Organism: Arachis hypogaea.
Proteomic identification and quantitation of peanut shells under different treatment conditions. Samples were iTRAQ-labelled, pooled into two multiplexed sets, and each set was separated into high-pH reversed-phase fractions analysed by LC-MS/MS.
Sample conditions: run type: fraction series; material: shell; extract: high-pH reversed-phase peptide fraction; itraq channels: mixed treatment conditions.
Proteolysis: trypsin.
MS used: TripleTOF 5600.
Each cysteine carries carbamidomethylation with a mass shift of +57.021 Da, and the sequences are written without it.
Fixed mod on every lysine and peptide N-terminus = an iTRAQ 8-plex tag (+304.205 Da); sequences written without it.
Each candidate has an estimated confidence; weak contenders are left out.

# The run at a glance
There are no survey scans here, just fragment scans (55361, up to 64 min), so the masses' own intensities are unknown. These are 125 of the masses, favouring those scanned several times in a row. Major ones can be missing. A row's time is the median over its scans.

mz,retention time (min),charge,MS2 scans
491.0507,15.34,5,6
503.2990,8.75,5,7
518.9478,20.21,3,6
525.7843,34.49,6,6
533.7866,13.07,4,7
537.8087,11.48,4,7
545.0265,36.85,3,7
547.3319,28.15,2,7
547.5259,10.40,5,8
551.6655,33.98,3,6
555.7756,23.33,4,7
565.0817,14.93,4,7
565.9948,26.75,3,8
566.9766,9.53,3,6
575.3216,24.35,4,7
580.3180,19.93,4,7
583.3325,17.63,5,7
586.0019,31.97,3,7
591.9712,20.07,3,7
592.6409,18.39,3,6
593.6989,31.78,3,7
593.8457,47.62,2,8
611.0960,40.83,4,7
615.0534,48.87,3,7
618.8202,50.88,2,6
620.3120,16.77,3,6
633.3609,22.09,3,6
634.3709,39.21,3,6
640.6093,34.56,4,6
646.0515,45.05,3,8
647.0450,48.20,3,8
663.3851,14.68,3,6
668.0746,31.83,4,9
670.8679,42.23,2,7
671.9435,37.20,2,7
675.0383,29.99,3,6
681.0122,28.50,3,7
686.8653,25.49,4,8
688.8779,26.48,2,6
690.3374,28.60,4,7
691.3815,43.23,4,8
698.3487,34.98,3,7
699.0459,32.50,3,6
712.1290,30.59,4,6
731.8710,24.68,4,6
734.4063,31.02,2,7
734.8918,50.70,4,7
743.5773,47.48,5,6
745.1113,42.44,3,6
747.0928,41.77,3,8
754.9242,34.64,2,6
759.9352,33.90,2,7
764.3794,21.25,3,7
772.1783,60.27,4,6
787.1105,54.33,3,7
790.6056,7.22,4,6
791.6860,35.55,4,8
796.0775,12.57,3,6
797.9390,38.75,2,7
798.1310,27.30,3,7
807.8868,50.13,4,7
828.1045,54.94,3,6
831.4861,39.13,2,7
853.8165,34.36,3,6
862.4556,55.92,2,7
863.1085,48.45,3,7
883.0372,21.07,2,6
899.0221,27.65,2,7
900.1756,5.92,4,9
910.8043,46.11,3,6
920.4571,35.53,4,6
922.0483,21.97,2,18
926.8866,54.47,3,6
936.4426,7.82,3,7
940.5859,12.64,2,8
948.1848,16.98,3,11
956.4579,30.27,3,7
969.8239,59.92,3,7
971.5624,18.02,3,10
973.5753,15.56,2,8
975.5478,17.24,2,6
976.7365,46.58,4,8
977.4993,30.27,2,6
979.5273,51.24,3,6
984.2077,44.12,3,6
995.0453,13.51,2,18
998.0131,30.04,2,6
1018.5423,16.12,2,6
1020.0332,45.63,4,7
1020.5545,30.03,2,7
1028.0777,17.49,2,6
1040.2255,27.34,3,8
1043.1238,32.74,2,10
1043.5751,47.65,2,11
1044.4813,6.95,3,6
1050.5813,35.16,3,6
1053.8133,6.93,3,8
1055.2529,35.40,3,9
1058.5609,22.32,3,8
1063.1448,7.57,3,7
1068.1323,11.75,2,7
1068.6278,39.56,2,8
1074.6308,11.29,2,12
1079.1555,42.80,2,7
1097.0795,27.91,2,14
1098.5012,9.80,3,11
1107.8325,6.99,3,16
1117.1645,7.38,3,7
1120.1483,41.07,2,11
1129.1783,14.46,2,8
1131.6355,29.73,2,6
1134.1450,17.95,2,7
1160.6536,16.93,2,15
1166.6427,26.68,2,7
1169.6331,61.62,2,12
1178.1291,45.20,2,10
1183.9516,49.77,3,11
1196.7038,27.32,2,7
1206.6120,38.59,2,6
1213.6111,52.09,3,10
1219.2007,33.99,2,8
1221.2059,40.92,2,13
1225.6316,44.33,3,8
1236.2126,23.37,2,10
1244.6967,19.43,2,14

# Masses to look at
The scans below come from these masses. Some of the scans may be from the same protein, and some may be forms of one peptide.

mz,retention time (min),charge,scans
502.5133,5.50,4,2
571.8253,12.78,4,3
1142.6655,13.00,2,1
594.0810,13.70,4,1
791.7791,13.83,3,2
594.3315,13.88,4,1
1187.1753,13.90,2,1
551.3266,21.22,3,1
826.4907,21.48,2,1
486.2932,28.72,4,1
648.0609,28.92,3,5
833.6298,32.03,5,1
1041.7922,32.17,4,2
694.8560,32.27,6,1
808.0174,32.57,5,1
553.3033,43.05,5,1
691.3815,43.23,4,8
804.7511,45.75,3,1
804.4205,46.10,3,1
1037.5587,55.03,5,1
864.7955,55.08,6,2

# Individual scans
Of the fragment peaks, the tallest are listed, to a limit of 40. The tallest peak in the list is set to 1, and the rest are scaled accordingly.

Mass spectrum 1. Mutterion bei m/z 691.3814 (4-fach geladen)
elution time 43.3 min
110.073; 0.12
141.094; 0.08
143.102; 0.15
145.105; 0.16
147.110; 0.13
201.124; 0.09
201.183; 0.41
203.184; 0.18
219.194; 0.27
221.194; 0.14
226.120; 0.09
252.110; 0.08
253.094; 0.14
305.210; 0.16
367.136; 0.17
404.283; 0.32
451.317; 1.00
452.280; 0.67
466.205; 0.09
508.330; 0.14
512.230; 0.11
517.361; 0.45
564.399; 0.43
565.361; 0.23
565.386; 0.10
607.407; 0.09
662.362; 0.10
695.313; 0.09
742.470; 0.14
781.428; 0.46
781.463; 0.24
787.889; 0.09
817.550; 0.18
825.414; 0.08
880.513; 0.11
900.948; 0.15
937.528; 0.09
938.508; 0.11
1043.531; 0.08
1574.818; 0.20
What each peak is:
110.073,imm(H)
201.124,internal TV
252.110,internal NH
253.094,internal HD
305.210,whole tag
367.136,internal NHD
451.317,y1
452.280,b1
466.205,internal VNHD
512.230,internal PEIGD
564.399,y2
565.361,b2
781.428,b4
880.513,b5
900.948,b14++
937.528,b6
1043.531,b17++
1574.818,b12
Peptide matches:
#1 FITDVGATVNHDPEIGDLLK [very strong, 99%]
From: Alpha-1,4 glucan phosphorylase (Ahy_B10g105641, A0A444X8G9)

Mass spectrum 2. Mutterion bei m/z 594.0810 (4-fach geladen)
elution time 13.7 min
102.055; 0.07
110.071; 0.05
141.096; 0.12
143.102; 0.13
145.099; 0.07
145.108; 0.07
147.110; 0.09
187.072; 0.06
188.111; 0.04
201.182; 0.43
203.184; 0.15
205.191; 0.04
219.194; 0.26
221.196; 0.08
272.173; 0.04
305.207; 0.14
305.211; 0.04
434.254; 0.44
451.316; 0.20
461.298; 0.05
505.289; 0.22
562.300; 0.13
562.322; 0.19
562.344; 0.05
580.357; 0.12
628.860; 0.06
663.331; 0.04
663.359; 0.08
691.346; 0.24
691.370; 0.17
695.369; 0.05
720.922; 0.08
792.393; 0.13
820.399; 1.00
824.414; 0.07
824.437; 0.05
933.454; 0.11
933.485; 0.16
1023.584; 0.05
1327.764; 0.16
What each peak is:
102.055,imm(E)
187.072,internal GE
305.211,whole tag
434.254,b1
451.316,y1
505.289,b2
562.322,b3
562.344,y2-H2O
580.357,y2
628.860,y5++
663.359,a4
691.346,b4
720.922,y7++
820.399,b5
824.437,y4
933.485,b6
1327.764,y6
Peptide matches:
#1 EAGEEIIAKEDEK [very strong, 99%]
From: Alpha-1,4 glucan phosphorylase (Ahy_B10g105641, A0A444X8G9)

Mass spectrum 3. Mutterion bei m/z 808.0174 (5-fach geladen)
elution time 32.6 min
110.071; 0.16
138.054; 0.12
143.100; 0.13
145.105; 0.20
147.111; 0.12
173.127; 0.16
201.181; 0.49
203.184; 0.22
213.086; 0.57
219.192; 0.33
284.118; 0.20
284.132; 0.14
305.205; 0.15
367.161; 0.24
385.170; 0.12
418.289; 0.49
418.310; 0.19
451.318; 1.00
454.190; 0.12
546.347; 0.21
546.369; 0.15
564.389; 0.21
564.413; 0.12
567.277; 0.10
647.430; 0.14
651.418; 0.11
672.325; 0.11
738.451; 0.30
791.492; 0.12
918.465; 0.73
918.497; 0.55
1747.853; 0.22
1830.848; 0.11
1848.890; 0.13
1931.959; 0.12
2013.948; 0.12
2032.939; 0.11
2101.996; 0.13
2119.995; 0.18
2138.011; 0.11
What each peak is:
110.071,imm(H)
385.170,internal TPDA
418.289,b1
451.318,y1
546.347,b2
564.413,y2
791.492,y5-H2O
918.497,b5
1747.853,b12
1848.890,b13
1931.959,b14-H2O
2119.995,b16-H2O
2138.011,b16
Peptide matches:
#1 LQEQDPLSHEHETTTSLGSFTPDATSIASSIK [strong, 90%]
From: Alpha-1,4 glucan phosphorylase (Ahy_B10g105641, A0A444X8G9)

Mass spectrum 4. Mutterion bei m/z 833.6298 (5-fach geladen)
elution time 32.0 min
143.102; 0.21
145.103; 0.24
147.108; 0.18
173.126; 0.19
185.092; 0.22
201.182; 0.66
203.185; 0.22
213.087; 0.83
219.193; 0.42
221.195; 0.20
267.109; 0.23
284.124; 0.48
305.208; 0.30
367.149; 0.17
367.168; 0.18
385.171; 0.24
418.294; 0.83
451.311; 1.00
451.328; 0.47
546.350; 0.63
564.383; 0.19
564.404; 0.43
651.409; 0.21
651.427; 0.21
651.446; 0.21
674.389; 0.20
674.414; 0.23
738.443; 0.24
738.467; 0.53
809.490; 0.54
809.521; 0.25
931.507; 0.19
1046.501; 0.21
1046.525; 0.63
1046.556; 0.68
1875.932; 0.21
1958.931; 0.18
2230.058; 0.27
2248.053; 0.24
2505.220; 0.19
What each peak is:
185.092,internal DP-CO
213.087,internal DP
267.109,internal HE
284.124,internal PDA
305.208,whole tag
385.171,internal TPDA
418.294,b1
451.311,y1
546.350,b2
564.404,y2
651.427,y3
674.414,b3
738.467,y4
809.490,y5
931.507,b5
1046.556,b6
1875.932,b13
1958.931,b14-H2O
2248.053,b17-H2O
2505.220,b20-H2O
Peptide matches:
#1 LQQQEDPLSHEHETTTSLGSFTPDATSIASSIK [strong, 90%]
From: a variant or close relative of Alpha-1,4 glucan phosphorylase (Ahy_B10g105641, A0A444X8G9)

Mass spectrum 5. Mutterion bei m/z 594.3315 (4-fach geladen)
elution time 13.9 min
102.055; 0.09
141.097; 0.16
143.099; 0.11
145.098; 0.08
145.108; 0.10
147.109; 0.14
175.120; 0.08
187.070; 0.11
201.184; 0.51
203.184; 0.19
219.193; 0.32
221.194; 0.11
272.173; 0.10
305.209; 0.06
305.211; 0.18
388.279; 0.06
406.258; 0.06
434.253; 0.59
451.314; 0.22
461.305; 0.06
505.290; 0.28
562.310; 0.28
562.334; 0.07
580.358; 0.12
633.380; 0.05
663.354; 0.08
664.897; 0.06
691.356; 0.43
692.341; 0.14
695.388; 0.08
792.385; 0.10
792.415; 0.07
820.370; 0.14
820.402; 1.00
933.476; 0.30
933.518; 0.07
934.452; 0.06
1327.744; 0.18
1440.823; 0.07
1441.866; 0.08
What each peak is:
102.055,imm(E)
187.070,internal GE
305.211,whole tag
406.258,a1
434.253,b1
451.314,y1
505.290,b2
562.310,b3
580.358,y2
633.380,internal AKE
663.354,a4
691.356,b4
695.388,y3
820.402,b5
933.476,b6
1327.744,y6
1440.823,y7
Peptide matches:
#1 EAGEEIIAKEDEK with an M+1 precursor [very strong, 99%]
From: Alpha-1,4 glucan phosphorylase (Ahy_B10g105641, A0A444X8G9)

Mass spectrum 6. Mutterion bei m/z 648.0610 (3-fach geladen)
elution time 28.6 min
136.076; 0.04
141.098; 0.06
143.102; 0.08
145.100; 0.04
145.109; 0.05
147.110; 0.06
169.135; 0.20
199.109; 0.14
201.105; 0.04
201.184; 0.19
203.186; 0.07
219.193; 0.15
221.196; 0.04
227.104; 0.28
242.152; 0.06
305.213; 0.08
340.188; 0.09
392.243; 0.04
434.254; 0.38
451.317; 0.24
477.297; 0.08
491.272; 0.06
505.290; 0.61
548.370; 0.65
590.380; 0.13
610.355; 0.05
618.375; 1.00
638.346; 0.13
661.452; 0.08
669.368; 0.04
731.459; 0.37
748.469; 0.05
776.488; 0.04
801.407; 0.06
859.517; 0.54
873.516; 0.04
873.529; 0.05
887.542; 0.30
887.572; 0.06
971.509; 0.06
What each peak is:
199.109,internal PE-CO
227.104,internal PE
305.213,whole tag
340.188,internal PEL
434.254,b1
451.317,y1
477.297,a2
505.290,b2
548.370,y2
590.380,a3
618.375,b3
661.452,y3
731.459,b4
859.517,b5
887.542,y5
Peptide matches:
#1 EALLQPVPELPK [very strong, 99%]
From: Alpha-1,4 glucan phosphorylase (Ahy_B10g105641, A0A444X8G9)

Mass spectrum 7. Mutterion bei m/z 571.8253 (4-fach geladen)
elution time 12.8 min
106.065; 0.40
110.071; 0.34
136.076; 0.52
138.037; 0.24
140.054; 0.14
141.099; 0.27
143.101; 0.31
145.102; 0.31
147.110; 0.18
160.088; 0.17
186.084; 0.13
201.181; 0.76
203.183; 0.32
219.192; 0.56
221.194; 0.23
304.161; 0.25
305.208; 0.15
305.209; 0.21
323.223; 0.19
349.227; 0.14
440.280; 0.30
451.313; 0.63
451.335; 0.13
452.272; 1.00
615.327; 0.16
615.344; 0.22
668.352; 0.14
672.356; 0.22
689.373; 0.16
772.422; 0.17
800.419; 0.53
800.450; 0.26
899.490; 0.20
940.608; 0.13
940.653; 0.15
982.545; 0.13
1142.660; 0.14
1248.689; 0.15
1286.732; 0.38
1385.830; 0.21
What each peak is:
136.076,imm(Y)
305.209,whole tag
451.313,y1
615.344,b2
672.356,b3
772.422,a4
800.419,b4
899.490,b5
940.653,y3
1286.732,y7
1385.830,y8
Peptide matches:
#1 FYGQVVSGSDGKK [very strong, 99%]
From: a variant or close relative of Alpha-1,4 glucan phosphorylase (Ahy_B10g105641, A0A444X8G9)

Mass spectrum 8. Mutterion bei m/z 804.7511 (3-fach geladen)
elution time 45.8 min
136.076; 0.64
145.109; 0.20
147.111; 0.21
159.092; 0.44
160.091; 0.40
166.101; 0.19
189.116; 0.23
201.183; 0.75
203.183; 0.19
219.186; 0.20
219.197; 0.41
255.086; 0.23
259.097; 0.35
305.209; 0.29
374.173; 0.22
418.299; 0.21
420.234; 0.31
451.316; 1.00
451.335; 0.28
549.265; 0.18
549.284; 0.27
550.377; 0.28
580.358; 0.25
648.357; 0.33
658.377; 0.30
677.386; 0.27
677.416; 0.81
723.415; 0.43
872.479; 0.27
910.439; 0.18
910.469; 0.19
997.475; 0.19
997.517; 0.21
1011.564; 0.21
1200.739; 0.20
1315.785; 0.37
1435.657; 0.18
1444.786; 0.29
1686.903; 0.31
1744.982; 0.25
What each peak is:
136.076,imm(Y)
159.092,imm(W)
305.209,whole tag
420.234,b1
451.316,y1
549.284,b2
580.358,y2
648.357,b3
677.416,y3
910.439,b5
997.475,b6
1435.657,b9
Peptide matches:
#1 DEVFN(+0.98)SFYQLWPEK with an M+1 precursor [strong, 90%]
From: Alpha-1,4 glucan phosphorylase (Ahy_B10g105641, A0A444X8G9)

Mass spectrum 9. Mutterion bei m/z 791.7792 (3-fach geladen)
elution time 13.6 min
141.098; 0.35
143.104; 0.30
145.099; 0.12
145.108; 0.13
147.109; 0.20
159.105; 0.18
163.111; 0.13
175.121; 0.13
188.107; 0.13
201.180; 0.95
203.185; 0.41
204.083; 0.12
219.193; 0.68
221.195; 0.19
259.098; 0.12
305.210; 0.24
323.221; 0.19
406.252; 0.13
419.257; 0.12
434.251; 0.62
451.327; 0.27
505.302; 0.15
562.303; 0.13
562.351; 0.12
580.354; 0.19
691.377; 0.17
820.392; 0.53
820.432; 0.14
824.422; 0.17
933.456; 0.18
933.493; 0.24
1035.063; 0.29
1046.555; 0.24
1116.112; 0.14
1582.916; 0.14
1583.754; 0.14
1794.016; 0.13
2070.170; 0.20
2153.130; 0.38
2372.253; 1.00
Same neutral mass as scan 2, in a different charge state and at about the same time. The peaks in common include scan 2's b1, b5, y2 and y4.
What each peak is:
305.210,whole tag
406.252,a1
434.251,b1
562.303,b3
562.351,y2-H2O
580.354,y2
820.392,b5
824.422,y4
1046.555,b7
1794.016,y10-H2O
Peptide matches:
#1 EAGEEIIAKEDEK [very strong, 99%]
From: Alpha-1,4 glucan phosphorylase (Ahy_B10g105641, A0A444X8G9)

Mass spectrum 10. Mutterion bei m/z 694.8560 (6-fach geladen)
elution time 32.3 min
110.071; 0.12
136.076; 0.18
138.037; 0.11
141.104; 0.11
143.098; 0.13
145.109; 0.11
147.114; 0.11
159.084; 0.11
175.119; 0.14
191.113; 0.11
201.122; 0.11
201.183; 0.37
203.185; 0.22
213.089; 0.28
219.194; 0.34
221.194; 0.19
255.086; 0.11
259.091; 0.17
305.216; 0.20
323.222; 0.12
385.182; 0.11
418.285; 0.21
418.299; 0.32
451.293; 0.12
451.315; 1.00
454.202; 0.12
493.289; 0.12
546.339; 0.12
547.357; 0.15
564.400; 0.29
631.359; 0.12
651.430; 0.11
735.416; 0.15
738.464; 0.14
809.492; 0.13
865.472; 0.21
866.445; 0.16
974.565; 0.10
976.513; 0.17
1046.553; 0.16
The same neutral mass as scan 4, in a different charge state and at about the same time. The peaks in common include that scan's b1, b6, y1, y2, y3, y4 and y5.
What each peak is:
110.071,imm(H)
385.182,internal QQQ
418.299,b1
451.315,y1
564.400,y2
651.430,y3
738.464,y4
809.492,y5
1046.553,b6
Peptide matches:
#1 LQQQEDPLSHEHETTTSLGSFTPDATSIASSIK [weak, 60%]
From: a variant or close relative of Alpha-1,4 glucan phosphorylase (Ahy_B10g105641, A0A444X8G9), if the peptide is right

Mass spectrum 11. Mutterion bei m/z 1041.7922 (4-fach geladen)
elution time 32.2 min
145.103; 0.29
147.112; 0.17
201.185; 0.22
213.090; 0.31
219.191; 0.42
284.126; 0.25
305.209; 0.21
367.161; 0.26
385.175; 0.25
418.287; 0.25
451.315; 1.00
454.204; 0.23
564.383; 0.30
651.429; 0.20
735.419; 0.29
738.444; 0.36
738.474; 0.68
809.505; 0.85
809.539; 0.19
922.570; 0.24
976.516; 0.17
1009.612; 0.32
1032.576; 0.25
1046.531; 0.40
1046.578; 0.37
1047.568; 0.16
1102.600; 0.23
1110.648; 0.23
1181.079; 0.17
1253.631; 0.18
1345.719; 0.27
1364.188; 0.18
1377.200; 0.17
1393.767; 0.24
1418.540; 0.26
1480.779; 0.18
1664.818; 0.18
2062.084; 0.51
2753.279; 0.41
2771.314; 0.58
The same neutral mass as scan 4, in a different charge state and at about the same time. Shared peaks include scan 4's b1, y1, y3, y4 and y5.
What each peak is:
305.209,whole tag
418.287,b1
451.315,y1
651.429,y3
738.474,y4
809.505,y5
922.570,y6
1009.612,y7
1046.531,b6
1110.648,y8
1181.079,b18-H2O++
1393.767,y11
1480.779,b10
2753.279,b22-H2O
2771.314,b22
Peptide matches:
#1 LQQQEDPLSHEHETTTSLGSFTPDATSIASSIK [strong, 90%]
From: a variant or close relative of Alpha-1,4 glucan phosphorylase (Ahy_B10g105641, A0A444X8G9)

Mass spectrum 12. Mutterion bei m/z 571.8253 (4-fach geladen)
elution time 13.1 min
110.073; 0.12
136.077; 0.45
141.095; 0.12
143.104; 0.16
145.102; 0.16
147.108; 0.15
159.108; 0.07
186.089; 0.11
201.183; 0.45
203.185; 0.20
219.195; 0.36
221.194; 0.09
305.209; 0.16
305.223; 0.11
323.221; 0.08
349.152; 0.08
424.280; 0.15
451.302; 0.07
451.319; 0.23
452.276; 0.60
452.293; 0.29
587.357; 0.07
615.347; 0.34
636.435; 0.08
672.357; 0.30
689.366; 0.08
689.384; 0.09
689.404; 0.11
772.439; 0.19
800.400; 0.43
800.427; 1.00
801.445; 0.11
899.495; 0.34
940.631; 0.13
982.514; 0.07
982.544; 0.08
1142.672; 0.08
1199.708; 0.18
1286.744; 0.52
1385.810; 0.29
Same precursor as scan 7 and at about the same time. Shared peaks include scan 7's b2, b3, b4, b5, y1, y3, y7 and y8.
What each peak is:
136.077,imm(Y)
305.209,whole tag
424.280,a1
451.319,y1
452.276,b1
587.357,a2
615.347,b2
672.357,b3
800.427,b4
899.495,b5
940.631,y3
1142.672,y5
1199.708,y6
1286.744,y7
1385.810,y8
Peptide matches:
#1 FYGQVVSGSDGKK [very strong, 99%]
From: a variant or close relative of Alpha-1,4 glucan phosphorylase (Ahy_B10g105641, A0A444X8G9)

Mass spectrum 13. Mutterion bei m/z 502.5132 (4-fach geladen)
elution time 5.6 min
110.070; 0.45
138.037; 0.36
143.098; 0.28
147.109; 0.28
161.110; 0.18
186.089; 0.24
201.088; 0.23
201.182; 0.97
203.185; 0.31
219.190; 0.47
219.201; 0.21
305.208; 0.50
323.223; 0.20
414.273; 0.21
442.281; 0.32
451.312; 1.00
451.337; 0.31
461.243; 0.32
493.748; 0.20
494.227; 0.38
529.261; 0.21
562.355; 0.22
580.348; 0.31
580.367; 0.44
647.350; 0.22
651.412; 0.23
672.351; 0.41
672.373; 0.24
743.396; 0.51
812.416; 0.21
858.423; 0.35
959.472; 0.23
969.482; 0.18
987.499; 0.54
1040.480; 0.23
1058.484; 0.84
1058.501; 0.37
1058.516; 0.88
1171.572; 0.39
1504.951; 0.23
What each peak is:
110.070,imm(H)
414.273,a1
451.312,y1
562.355,y2-H2O
580.367,y2
672.351,b3
743.396,b4
858.423,b5
1040.480,b7-H2O
1058.501,b7
1171.572,b8
Peptide matches:
#1 HTEAN(+0.98)EALANAEK [strong, 90%]
From: Alpha-1,4 glucan phosphorylase (Ahy_B10g105641, A0A444X8G9)

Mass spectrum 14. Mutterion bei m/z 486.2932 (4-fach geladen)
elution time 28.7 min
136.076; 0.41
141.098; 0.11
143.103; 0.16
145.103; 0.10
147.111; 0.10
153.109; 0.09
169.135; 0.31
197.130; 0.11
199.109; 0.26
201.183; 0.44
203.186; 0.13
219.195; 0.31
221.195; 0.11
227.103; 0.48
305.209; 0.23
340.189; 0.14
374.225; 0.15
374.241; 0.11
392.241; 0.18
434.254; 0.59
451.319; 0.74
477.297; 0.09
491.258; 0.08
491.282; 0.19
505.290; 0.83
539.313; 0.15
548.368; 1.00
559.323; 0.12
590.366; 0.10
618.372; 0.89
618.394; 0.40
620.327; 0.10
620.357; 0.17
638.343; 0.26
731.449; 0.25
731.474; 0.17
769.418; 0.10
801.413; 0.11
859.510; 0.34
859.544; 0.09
The same neutral mass as scan 6, at another charge and at about the same time. Recurring here: that scan's b1, b2, b3, b4, b5, y1 and y2.
What each peak is:
199.109,internal PE-CO
227.103,internal PE
305.209,whole tag
434.254,b1
451.319,y1
477.297,a2
505.290,b2
548.368,y2
618.372,b3
731.449,b4
859.510,b5
Peptide matches:
#1 EALLQPVPELPK [very strong, 99%]
From: Alpha-1,4 glucan phosphorylase (Ahy_B10g105641, A0A444X8G9)

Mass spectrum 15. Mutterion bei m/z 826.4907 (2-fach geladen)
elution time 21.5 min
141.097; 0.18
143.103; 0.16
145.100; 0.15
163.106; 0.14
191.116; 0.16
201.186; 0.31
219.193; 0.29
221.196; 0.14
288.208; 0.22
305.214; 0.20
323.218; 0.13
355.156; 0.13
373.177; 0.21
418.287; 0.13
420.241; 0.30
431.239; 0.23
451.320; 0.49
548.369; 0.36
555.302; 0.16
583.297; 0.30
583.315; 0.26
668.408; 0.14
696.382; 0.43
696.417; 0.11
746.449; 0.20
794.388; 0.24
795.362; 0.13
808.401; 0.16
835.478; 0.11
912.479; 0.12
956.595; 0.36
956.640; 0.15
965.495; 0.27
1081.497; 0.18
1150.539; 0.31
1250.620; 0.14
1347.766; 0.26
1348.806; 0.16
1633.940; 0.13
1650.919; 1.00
What each peak is:
420.241,b1
451.320,y1
548.369,y2
555.302,a2
583.297,b2
696.382,b3
956.595,y6
Peptide matches:
#1 DYIPLPTPK [very strong, 98%]
From: U4/U6.U5 tri-snRNP-associated protein (Ahy_A06g030611, A0A445CWU3)

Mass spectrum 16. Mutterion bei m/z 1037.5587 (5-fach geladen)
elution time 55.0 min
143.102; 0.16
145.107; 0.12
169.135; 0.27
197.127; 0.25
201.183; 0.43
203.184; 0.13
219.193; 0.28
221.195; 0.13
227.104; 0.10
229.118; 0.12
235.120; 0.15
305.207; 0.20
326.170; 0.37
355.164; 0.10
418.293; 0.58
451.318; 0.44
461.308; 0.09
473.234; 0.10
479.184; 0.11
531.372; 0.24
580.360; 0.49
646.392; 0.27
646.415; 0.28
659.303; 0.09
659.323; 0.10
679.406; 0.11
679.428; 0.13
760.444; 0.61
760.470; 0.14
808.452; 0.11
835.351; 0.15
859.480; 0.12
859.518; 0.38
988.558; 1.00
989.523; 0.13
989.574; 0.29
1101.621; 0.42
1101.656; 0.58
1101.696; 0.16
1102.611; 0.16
What each peak is:
169.135,internal PV-CO
197.127,internal PV
227.104,internal EP
229.118,internal LD
235.120,internal PH
326.170,internal PVE
418.293,b1
451.318,y1
531.372,b2
580.360,y2
646.415,b3
659.303,internal PVEFAD
679.428,y3
760.444,b4
859.518,b5
988.558,b6
1101.656,b7
Peptide matches:
#1 ILDNVELPVEFADVLVKPDETIEPHDELENPEQEVEK [strong, 90%]
From: Alpha-1,4 glucan phosphorylase (Ahy_B10g105641, A0A444X8G9)

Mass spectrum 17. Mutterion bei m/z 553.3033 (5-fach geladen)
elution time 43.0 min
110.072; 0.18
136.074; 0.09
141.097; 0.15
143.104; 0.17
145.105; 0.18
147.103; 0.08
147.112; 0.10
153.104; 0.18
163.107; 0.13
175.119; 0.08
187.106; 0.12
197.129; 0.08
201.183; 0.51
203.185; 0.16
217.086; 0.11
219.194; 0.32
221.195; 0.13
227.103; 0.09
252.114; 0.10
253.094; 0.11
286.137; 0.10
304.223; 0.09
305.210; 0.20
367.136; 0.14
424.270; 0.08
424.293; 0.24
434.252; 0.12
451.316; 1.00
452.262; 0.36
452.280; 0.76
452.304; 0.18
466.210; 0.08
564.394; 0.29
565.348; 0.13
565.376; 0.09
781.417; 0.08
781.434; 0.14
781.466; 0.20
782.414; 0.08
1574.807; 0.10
Same neutral mass as scan 1, in a different charge state and at about the same time. Shared peaks include that scan's b1, b4, b12, y1 and y2.
What each peak is:
110.072,imm(H)
286.137,internal IGD
305.210,whole tag
367.136,internal NHD
451.316,y1
452.280,b1
564.394,y2
781.434,b4
1574.807,b12
Peptide matches:
#1 FITDVGATVNHDPEIGDLLK [strong, 90%]
From: Alpha-1,4 glucan phosphorylase (Ahy_B10g105641, A0A444X8G9)

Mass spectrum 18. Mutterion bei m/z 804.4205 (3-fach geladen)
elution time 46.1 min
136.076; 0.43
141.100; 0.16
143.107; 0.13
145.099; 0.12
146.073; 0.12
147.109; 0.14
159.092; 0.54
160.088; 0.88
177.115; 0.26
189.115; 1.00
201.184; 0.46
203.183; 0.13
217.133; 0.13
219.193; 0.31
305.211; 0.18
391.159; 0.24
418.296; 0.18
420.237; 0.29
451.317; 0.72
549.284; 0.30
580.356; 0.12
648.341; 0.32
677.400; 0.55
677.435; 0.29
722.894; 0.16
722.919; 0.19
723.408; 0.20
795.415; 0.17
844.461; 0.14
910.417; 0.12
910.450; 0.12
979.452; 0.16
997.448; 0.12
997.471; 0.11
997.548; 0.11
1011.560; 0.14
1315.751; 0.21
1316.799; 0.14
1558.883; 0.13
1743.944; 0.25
What each peak is:
136.076,imm(Y)
159.092,imm(W)
305.211,whole tag
420.237,b1
451.317,y1
549.284,b2
580.356,y2
648.341,b3
677.400,y3
795.415,b4
910.450,b5
979.452,b6-H2O
997.471,b6
Peptide matches:
#1 DEVFN(+0.98)SFYQLWPEK [very strong, 99%]
From: Alpha-1,4 glucan phosphorylase (Ahy_B10g105641, A0A444X8G9)

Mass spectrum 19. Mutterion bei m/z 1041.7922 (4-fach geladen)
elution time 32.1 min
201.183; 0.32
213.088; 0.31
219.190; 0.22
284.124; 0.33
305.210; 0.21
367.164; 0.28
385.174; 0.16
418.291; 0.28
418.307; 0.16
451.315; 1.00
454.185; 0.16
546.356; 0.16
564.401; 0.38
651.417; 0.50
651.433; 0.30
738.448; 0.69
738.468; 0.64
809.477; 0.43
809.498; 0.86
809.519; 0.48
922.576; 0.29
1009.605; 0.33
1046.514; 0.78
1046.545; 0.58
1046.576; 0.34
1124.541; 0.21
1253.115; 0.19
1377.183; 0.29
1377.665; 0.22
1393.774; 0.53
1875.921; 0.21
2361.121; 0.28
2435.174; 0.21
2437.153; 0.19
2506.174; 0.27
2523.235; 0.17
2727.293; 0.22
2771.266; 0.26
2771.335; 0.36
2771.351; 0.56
The same precursor as scan 11 and at about the same time. The peaks in common include that scan's b22, y1, y3, y4, y5, y6, y7 and y11.
What each peak is:
213.088,internal DP
284.124,internal PDA
305.210,whole tag
385.174,internal TPDA
418.291,b1
451.315,y1
546.356,b2
564.401,y2
651.433,y3
738.468,y4
809.498,y5
922.576,y6
1009.605,y7
1046.545,b6
1124.541,b17-H2O++
1253.115,b20-H2O++
1377.183,b22-H2O++
1377.665,b22-NH3++
1393.774,y11
1875.921,b13
2361.121,b18-H2O
2506.174,b20-NH3
2523.235,b20
2771.335,b22
Peptide matches:
#1 LQQQEDPLSHEHETTTSLGSFTPDATSIASSIK [strong, 90%]
From: a variant or close relative of Alpha-1,4 glucan phosphorylase (Ahy_B10g105641, A0A444X8G9)

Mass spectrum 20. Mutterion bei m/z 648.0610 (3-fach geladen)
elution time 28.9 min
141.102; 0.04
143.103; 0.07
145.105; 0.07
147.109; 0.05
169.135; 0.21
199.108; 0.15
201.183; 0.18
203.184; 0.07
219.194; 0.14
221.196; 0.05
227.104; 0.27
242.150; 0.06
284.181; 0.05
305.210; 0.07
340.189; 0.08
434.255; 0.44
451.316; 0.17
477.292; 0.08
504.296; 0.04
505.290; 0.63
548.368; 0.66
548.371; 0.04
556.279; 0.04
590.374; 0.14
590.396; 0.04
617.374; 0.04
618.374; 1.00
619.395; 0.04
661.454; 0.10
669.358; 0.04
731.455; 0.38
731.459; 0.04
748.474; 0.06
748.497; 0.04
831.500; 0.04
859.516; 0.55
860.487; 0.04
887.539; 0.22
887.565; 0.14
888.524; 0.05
Same precursor as scan 6 and at about the same time. The peaks in common include that scan's b2, b3, b4, b5, y1, y2, y3 and y5.
What each peak is:
199.108,internal PE-CO
227.104,internal PE
242.150,internal LQ
305.210,whole tag
434.255,b1
451.316,y1
477.292,a2
505.290,b2
548.371,y2
590.374,a3
618.374,b3
661.454,y3
731.459,b4
859.516,b5
887.539,y5
Peptide matches:
#1 EALLQPVPELPK [very strong, 99%]
From: Alpha-1,4 glucan phosphorylase (Ahy_B10g105641, A0A444X8G9)

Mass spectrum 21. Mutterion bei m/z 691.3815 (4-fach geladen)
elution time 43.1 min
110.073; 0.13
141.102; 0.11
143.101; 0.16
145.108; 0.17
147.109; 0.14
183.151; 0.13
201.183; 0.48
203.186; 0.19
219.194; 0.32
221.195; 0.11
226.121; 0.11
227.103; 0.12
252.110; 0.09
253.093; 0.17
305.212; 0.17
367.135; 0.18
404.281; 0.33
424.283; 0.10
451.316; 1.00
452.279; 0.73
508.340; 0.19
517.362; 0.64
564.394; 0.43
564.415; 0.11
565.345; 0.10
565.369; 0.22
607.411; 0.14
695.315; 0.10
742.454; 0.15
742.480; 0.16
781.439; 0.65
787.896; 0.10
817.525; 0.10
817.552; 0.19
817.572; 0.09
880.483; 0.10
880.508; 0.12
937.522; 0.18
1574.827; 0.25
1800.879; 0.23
Same precursor as scan 1 and at about the same time. Shared peaks include that scan's b1, b2, b4, b5, b6, b12, y1 and y2.
What each peak is:
110.073,imm(H)
227.103,internal PE
252.110,internal NH
253.093,internal HD
305.212,whole tag
367.135,internal NHD
424.283,a1
451.316,y1
452.279,b1
564.394,y2
565.369,b2
781.439,b4
787.896,b12++
880.508,b5
937.522,b6
1574.827,b12
1800.879,b14
Peptide matches:
#1 FITDVGATVNHDPEIGDLLK [strong, 90%]
From: Alpha-1,4 glucan phosphorylase (Ahy_B10g105641, A0A444X8G9)

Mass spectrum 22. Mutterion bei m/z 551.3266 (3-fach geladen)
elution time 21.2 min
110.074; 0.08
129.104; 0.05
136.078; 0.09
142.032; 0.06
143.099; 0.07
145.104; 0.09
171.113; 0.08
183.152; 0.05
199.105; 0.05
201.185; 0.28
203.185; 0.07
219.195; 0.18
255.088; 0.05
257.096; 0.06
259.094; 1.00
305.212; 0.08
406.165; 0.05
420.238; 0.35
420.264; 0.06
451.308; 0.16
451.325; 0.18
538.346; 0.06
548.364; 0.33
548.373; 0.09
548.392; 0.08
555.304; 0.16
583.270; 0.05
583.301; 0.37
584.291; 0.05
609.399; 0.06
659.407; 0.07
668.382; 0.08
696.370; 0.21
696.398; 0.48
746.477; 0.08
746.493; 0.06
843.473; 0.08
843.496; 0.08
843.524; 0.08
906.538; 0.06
Same neutral mass as scan 15, at another charge and at about the same time. Recurring here: scan 15's b1, b2, b3, y1 and y2.
What each peak is:
136.078,imm(Y)
420.238,b1
451.325,y1
548.373,y2
555.304,a2
583.301,b2
668.382,a3
696.398,b3
746.477,y4
906.538,b5
Peptide matches:
#1 DYIPLPTPK [very strong, 98%]
From: U4/U6.U5 tri-snRNP-associated protein (Ahy_A06g030611, A0A445CWU3)

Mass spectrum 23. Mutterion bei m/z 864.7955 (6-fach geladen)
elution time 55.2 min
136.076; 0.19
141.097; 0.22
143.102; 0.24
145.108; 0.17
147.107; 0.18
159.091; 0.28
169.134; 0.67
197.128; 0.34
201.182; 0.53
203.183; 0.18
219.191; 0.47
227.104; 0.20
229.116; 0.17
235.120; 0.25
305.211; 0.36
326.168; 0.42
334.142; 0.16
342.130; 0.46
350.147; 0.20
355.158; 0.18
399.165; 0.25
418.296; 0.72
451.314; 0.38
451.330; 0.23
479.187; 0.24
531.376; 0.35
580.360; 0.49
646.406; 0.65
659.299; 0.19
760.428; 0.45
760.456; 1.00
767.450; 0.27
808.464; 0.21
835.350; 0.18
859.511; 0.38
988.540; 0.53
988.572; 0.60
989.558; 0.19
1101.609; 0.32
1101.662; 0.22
The same neutral mass as scan 16, at another charge and at about the same time. Recurring here: that scan's b2, b3, b4, b5, b6, b7, y1 and y2.
What each peak is:
305.211,whole tag
326.168,internal PVE
334.142,internal FAD
342.130,internal PDE
350.147,internal PHD
355.158,internal PEQ
418.296,b1
451.314,y1
479.187,internal EPHD
531.376,b2
580.360,y2
646.406,b3
659.299,internal PVEFAD
760.456,b4
808.464,y4
859.511,b5
988.572,b6
1101.662,b7
Peptide matches:
#1 ILDNVELPVEFADVLVKPDETIEPHDELENPEQEVEK [strong, 90%]
From: Alpha-1,4 glucan phosphorylase (Ahy_B10g105641, A0A444X8G9)

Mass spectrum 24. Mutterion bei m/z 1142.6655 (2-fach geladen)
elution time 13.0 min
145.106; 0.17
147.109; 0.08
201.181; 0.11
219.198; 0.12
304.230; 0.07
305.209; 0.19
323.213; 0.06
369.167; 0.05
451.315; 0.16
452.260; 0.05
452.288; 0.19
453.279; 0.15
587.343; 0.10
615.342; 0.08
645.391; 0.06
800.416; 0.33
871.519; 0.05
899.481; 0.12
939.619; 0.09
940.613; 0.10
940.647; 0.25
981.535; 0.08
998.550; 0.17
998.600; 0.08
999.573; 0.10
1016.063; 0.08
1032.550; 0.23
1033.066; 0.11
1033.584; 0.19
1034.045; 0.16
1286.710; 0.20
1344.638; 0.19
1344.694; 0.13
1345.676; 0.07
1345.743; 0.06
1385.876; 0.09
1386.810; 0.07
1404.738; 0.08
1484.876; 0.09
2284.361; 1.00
The same neutral mass as scan 7, in a different charge state and at about the same time. Recurring here: that scan's b2, b4, b5, y1 and y3.
What each peak is:
305.209,whole tag
451.315,y1
452.288,b1
587.343,a2
615.342,b2
800.416,b4
899.481,b5
940.647,y3
981.535,b6-NH3
998.550,b6
1344.694,b10
1484.876,y9
Peptide matches:
#1 FYGQVVSGSDGKK [very strong, 99%]
From: a variant or close relative of Alpha-1,4 glucan phosphorylase (Ahy_B10g105641, A0A444X8G9)

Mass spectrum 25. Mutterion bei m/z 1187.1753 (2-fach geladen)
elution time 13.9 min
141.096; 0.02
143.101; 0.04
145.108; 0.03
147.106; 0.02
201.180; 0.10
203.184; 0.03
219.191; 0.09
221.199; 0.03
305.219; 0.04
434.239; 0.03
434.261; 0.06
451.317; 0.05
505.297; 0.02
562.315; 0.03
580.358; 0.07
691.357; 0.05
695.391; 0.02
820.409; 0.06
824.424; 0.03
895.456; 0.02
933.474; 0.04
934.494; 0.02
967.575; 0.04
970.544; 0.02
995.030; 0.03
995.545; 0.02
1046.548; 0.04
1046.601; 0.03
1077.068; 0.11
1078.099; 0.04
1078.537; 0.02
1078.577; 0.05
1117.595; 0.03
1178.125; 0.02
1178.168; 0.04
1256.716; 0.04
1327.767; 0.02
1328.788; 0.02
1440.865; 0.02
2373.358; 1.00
The same neutral mass as scan 9, at another charge and at about the same time. Recurring here: scan 9's b1, b3, b5, b7, y2 and y4.
What each peak is:
434.261,b1
451.317,y1
505.297,b2
562.315,b3
580.358,y2
691.357,b4
695.391,y3
820.409,b5
824.424,y4
933.474,b6
970.544,y12++
1046.548,b7
1117.595,b8
1178.168,precursor-H2O++
1256.716,y5
1327.767,y6
1440.865,y7
Peptide matches:
#1 EAGEEIIAKEDEK [very strong, 99%]
From: Alpha-1,4 glucan phosphorylase (Ahy_B10g105641, A0A444X8G9)

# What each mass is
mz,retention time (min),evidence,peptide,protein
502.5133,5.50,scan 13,HTEAN(+0.98)EALANAEK,"Alpha-1,4 glucan phosphorylase (A0A444X8G9)"
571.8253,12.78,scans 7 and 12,FYGQVVSGSDGKK,"a variant or close relative of Alpha-1,4 glucan phosphorylase (A0A444X8G9)"
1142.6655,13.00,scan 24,FYGQVVSGSDGKK,"a variant or close relative of Alpha-1,4 glucan phosphorylase (A0A444X8G9)"
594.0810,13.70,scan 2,EAGEEIIAKEDEK,"Alpha-1,4 glucan phosphorylase (A0A444X8G9)"
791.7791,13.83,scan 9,EAGEEIIAKEDEK,"Alpha-1,4 glucan phosphorylase (A0A444X8G9)"
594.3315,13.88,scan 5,EAGEEIIAKEDEK with an M+1 precursor,"Alpha-1,4 glucan phosphorylase (A0A444X8G9)"
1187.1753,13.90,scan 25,EAGEEIIAKEDEK,"Alpha-1,4 glucan phosphorylase (A0A444X8G9)"
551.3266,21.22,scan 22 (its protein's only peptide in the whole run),DYIPLPTPK,U4/U6.U5 tri-snRNP-associated protein (A0A445CWU3) (rests on one peptide)
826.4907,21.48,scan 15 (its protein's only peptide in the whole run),DYIPLPTPK,U4/U6.U5 tri-snRNP-associated protein (A0A445CWU3) (rests on one peptide)
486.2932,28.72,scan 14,EALLQPVPELPK,"Alpha-1,4 glucan phosphorylase (A0A444X8G9)"
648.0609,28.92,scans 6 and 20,EALLQPVPELPK,"Alpha-1,4 glucan phosphorylase (A0A444X8G9)"
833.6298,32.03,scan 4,LQQQEDPLSHEHETTTSLGSFTPDATSIASSIK,"a variant or close relative of Alpha-1,4 glucan phosphorylase (A0A444X8G9)"
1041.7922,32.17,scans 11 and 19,LQQQEDPLSHEHETTTSLGSFTPDATSIASSIK,"a variant or close relative of Alpha-1,4 glucan phosphorylase (A0A444X8G9)"
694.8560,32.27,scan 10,LQQQEDPLSHEHETTTSLGSFTPDATSIASSIK (uncertain),"a variant or close relative of Alpha-1,4 glucan phosphorylase (A0A444X8G9), if the peptide is right"
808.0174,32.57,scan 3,LQEQDPLSHEHETTTSLGSFTPDATSIASSIK,"Alpha-1,4 glucan phosphorylase (A0A444X8G9)"
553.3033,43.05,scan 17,FITDVGATVNHDPEIGDLLK,"Alpha-1,4 glucan phosphorylase (A0A444X8G9)"
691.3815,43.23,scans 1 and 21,FITDVGATVNHDPEIGDLLK,"Alpha-1,4 glucan phosphorylase (A0A444X8G9)"
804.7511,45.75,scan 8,DEVFN(+0.98)SFYQLWPEK with an M+1 precursor,"Alpha-1,4 glucan phosphorylase (A0A444X8G9)"
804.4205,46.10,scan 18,DEVFN(+0.98)SFYQLWPEK,"Alpha-1,4 glucan phosphorylase (A0A444X8G9)"
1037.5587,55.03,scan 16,ILDNVELPVEFADVLVKPDETIEPHDELENPEQEVEK,"Alpha-1,4 glucan phosphorylase (A0A444X8G9)"
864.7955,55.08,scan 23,ILDNVELPVEFADVLVKPDETIEPHDELENPEQEVEK,"Alpha-1,4 glucan phosphorylase (A0A444X8G9)"

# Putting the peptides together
- Scans 1, 2, 3, 4, 5, 6, 7, 8, 9, 11, 12, 13, 14, 16, 17, 18, 19, 20, 21, 23, 24 and 25: 9 peptides of Alpha-1,4 glucan phosphorylase (Ahy_B10g105641, A0A444X8G9) or of its close relatives. Scan 10 may belong here too.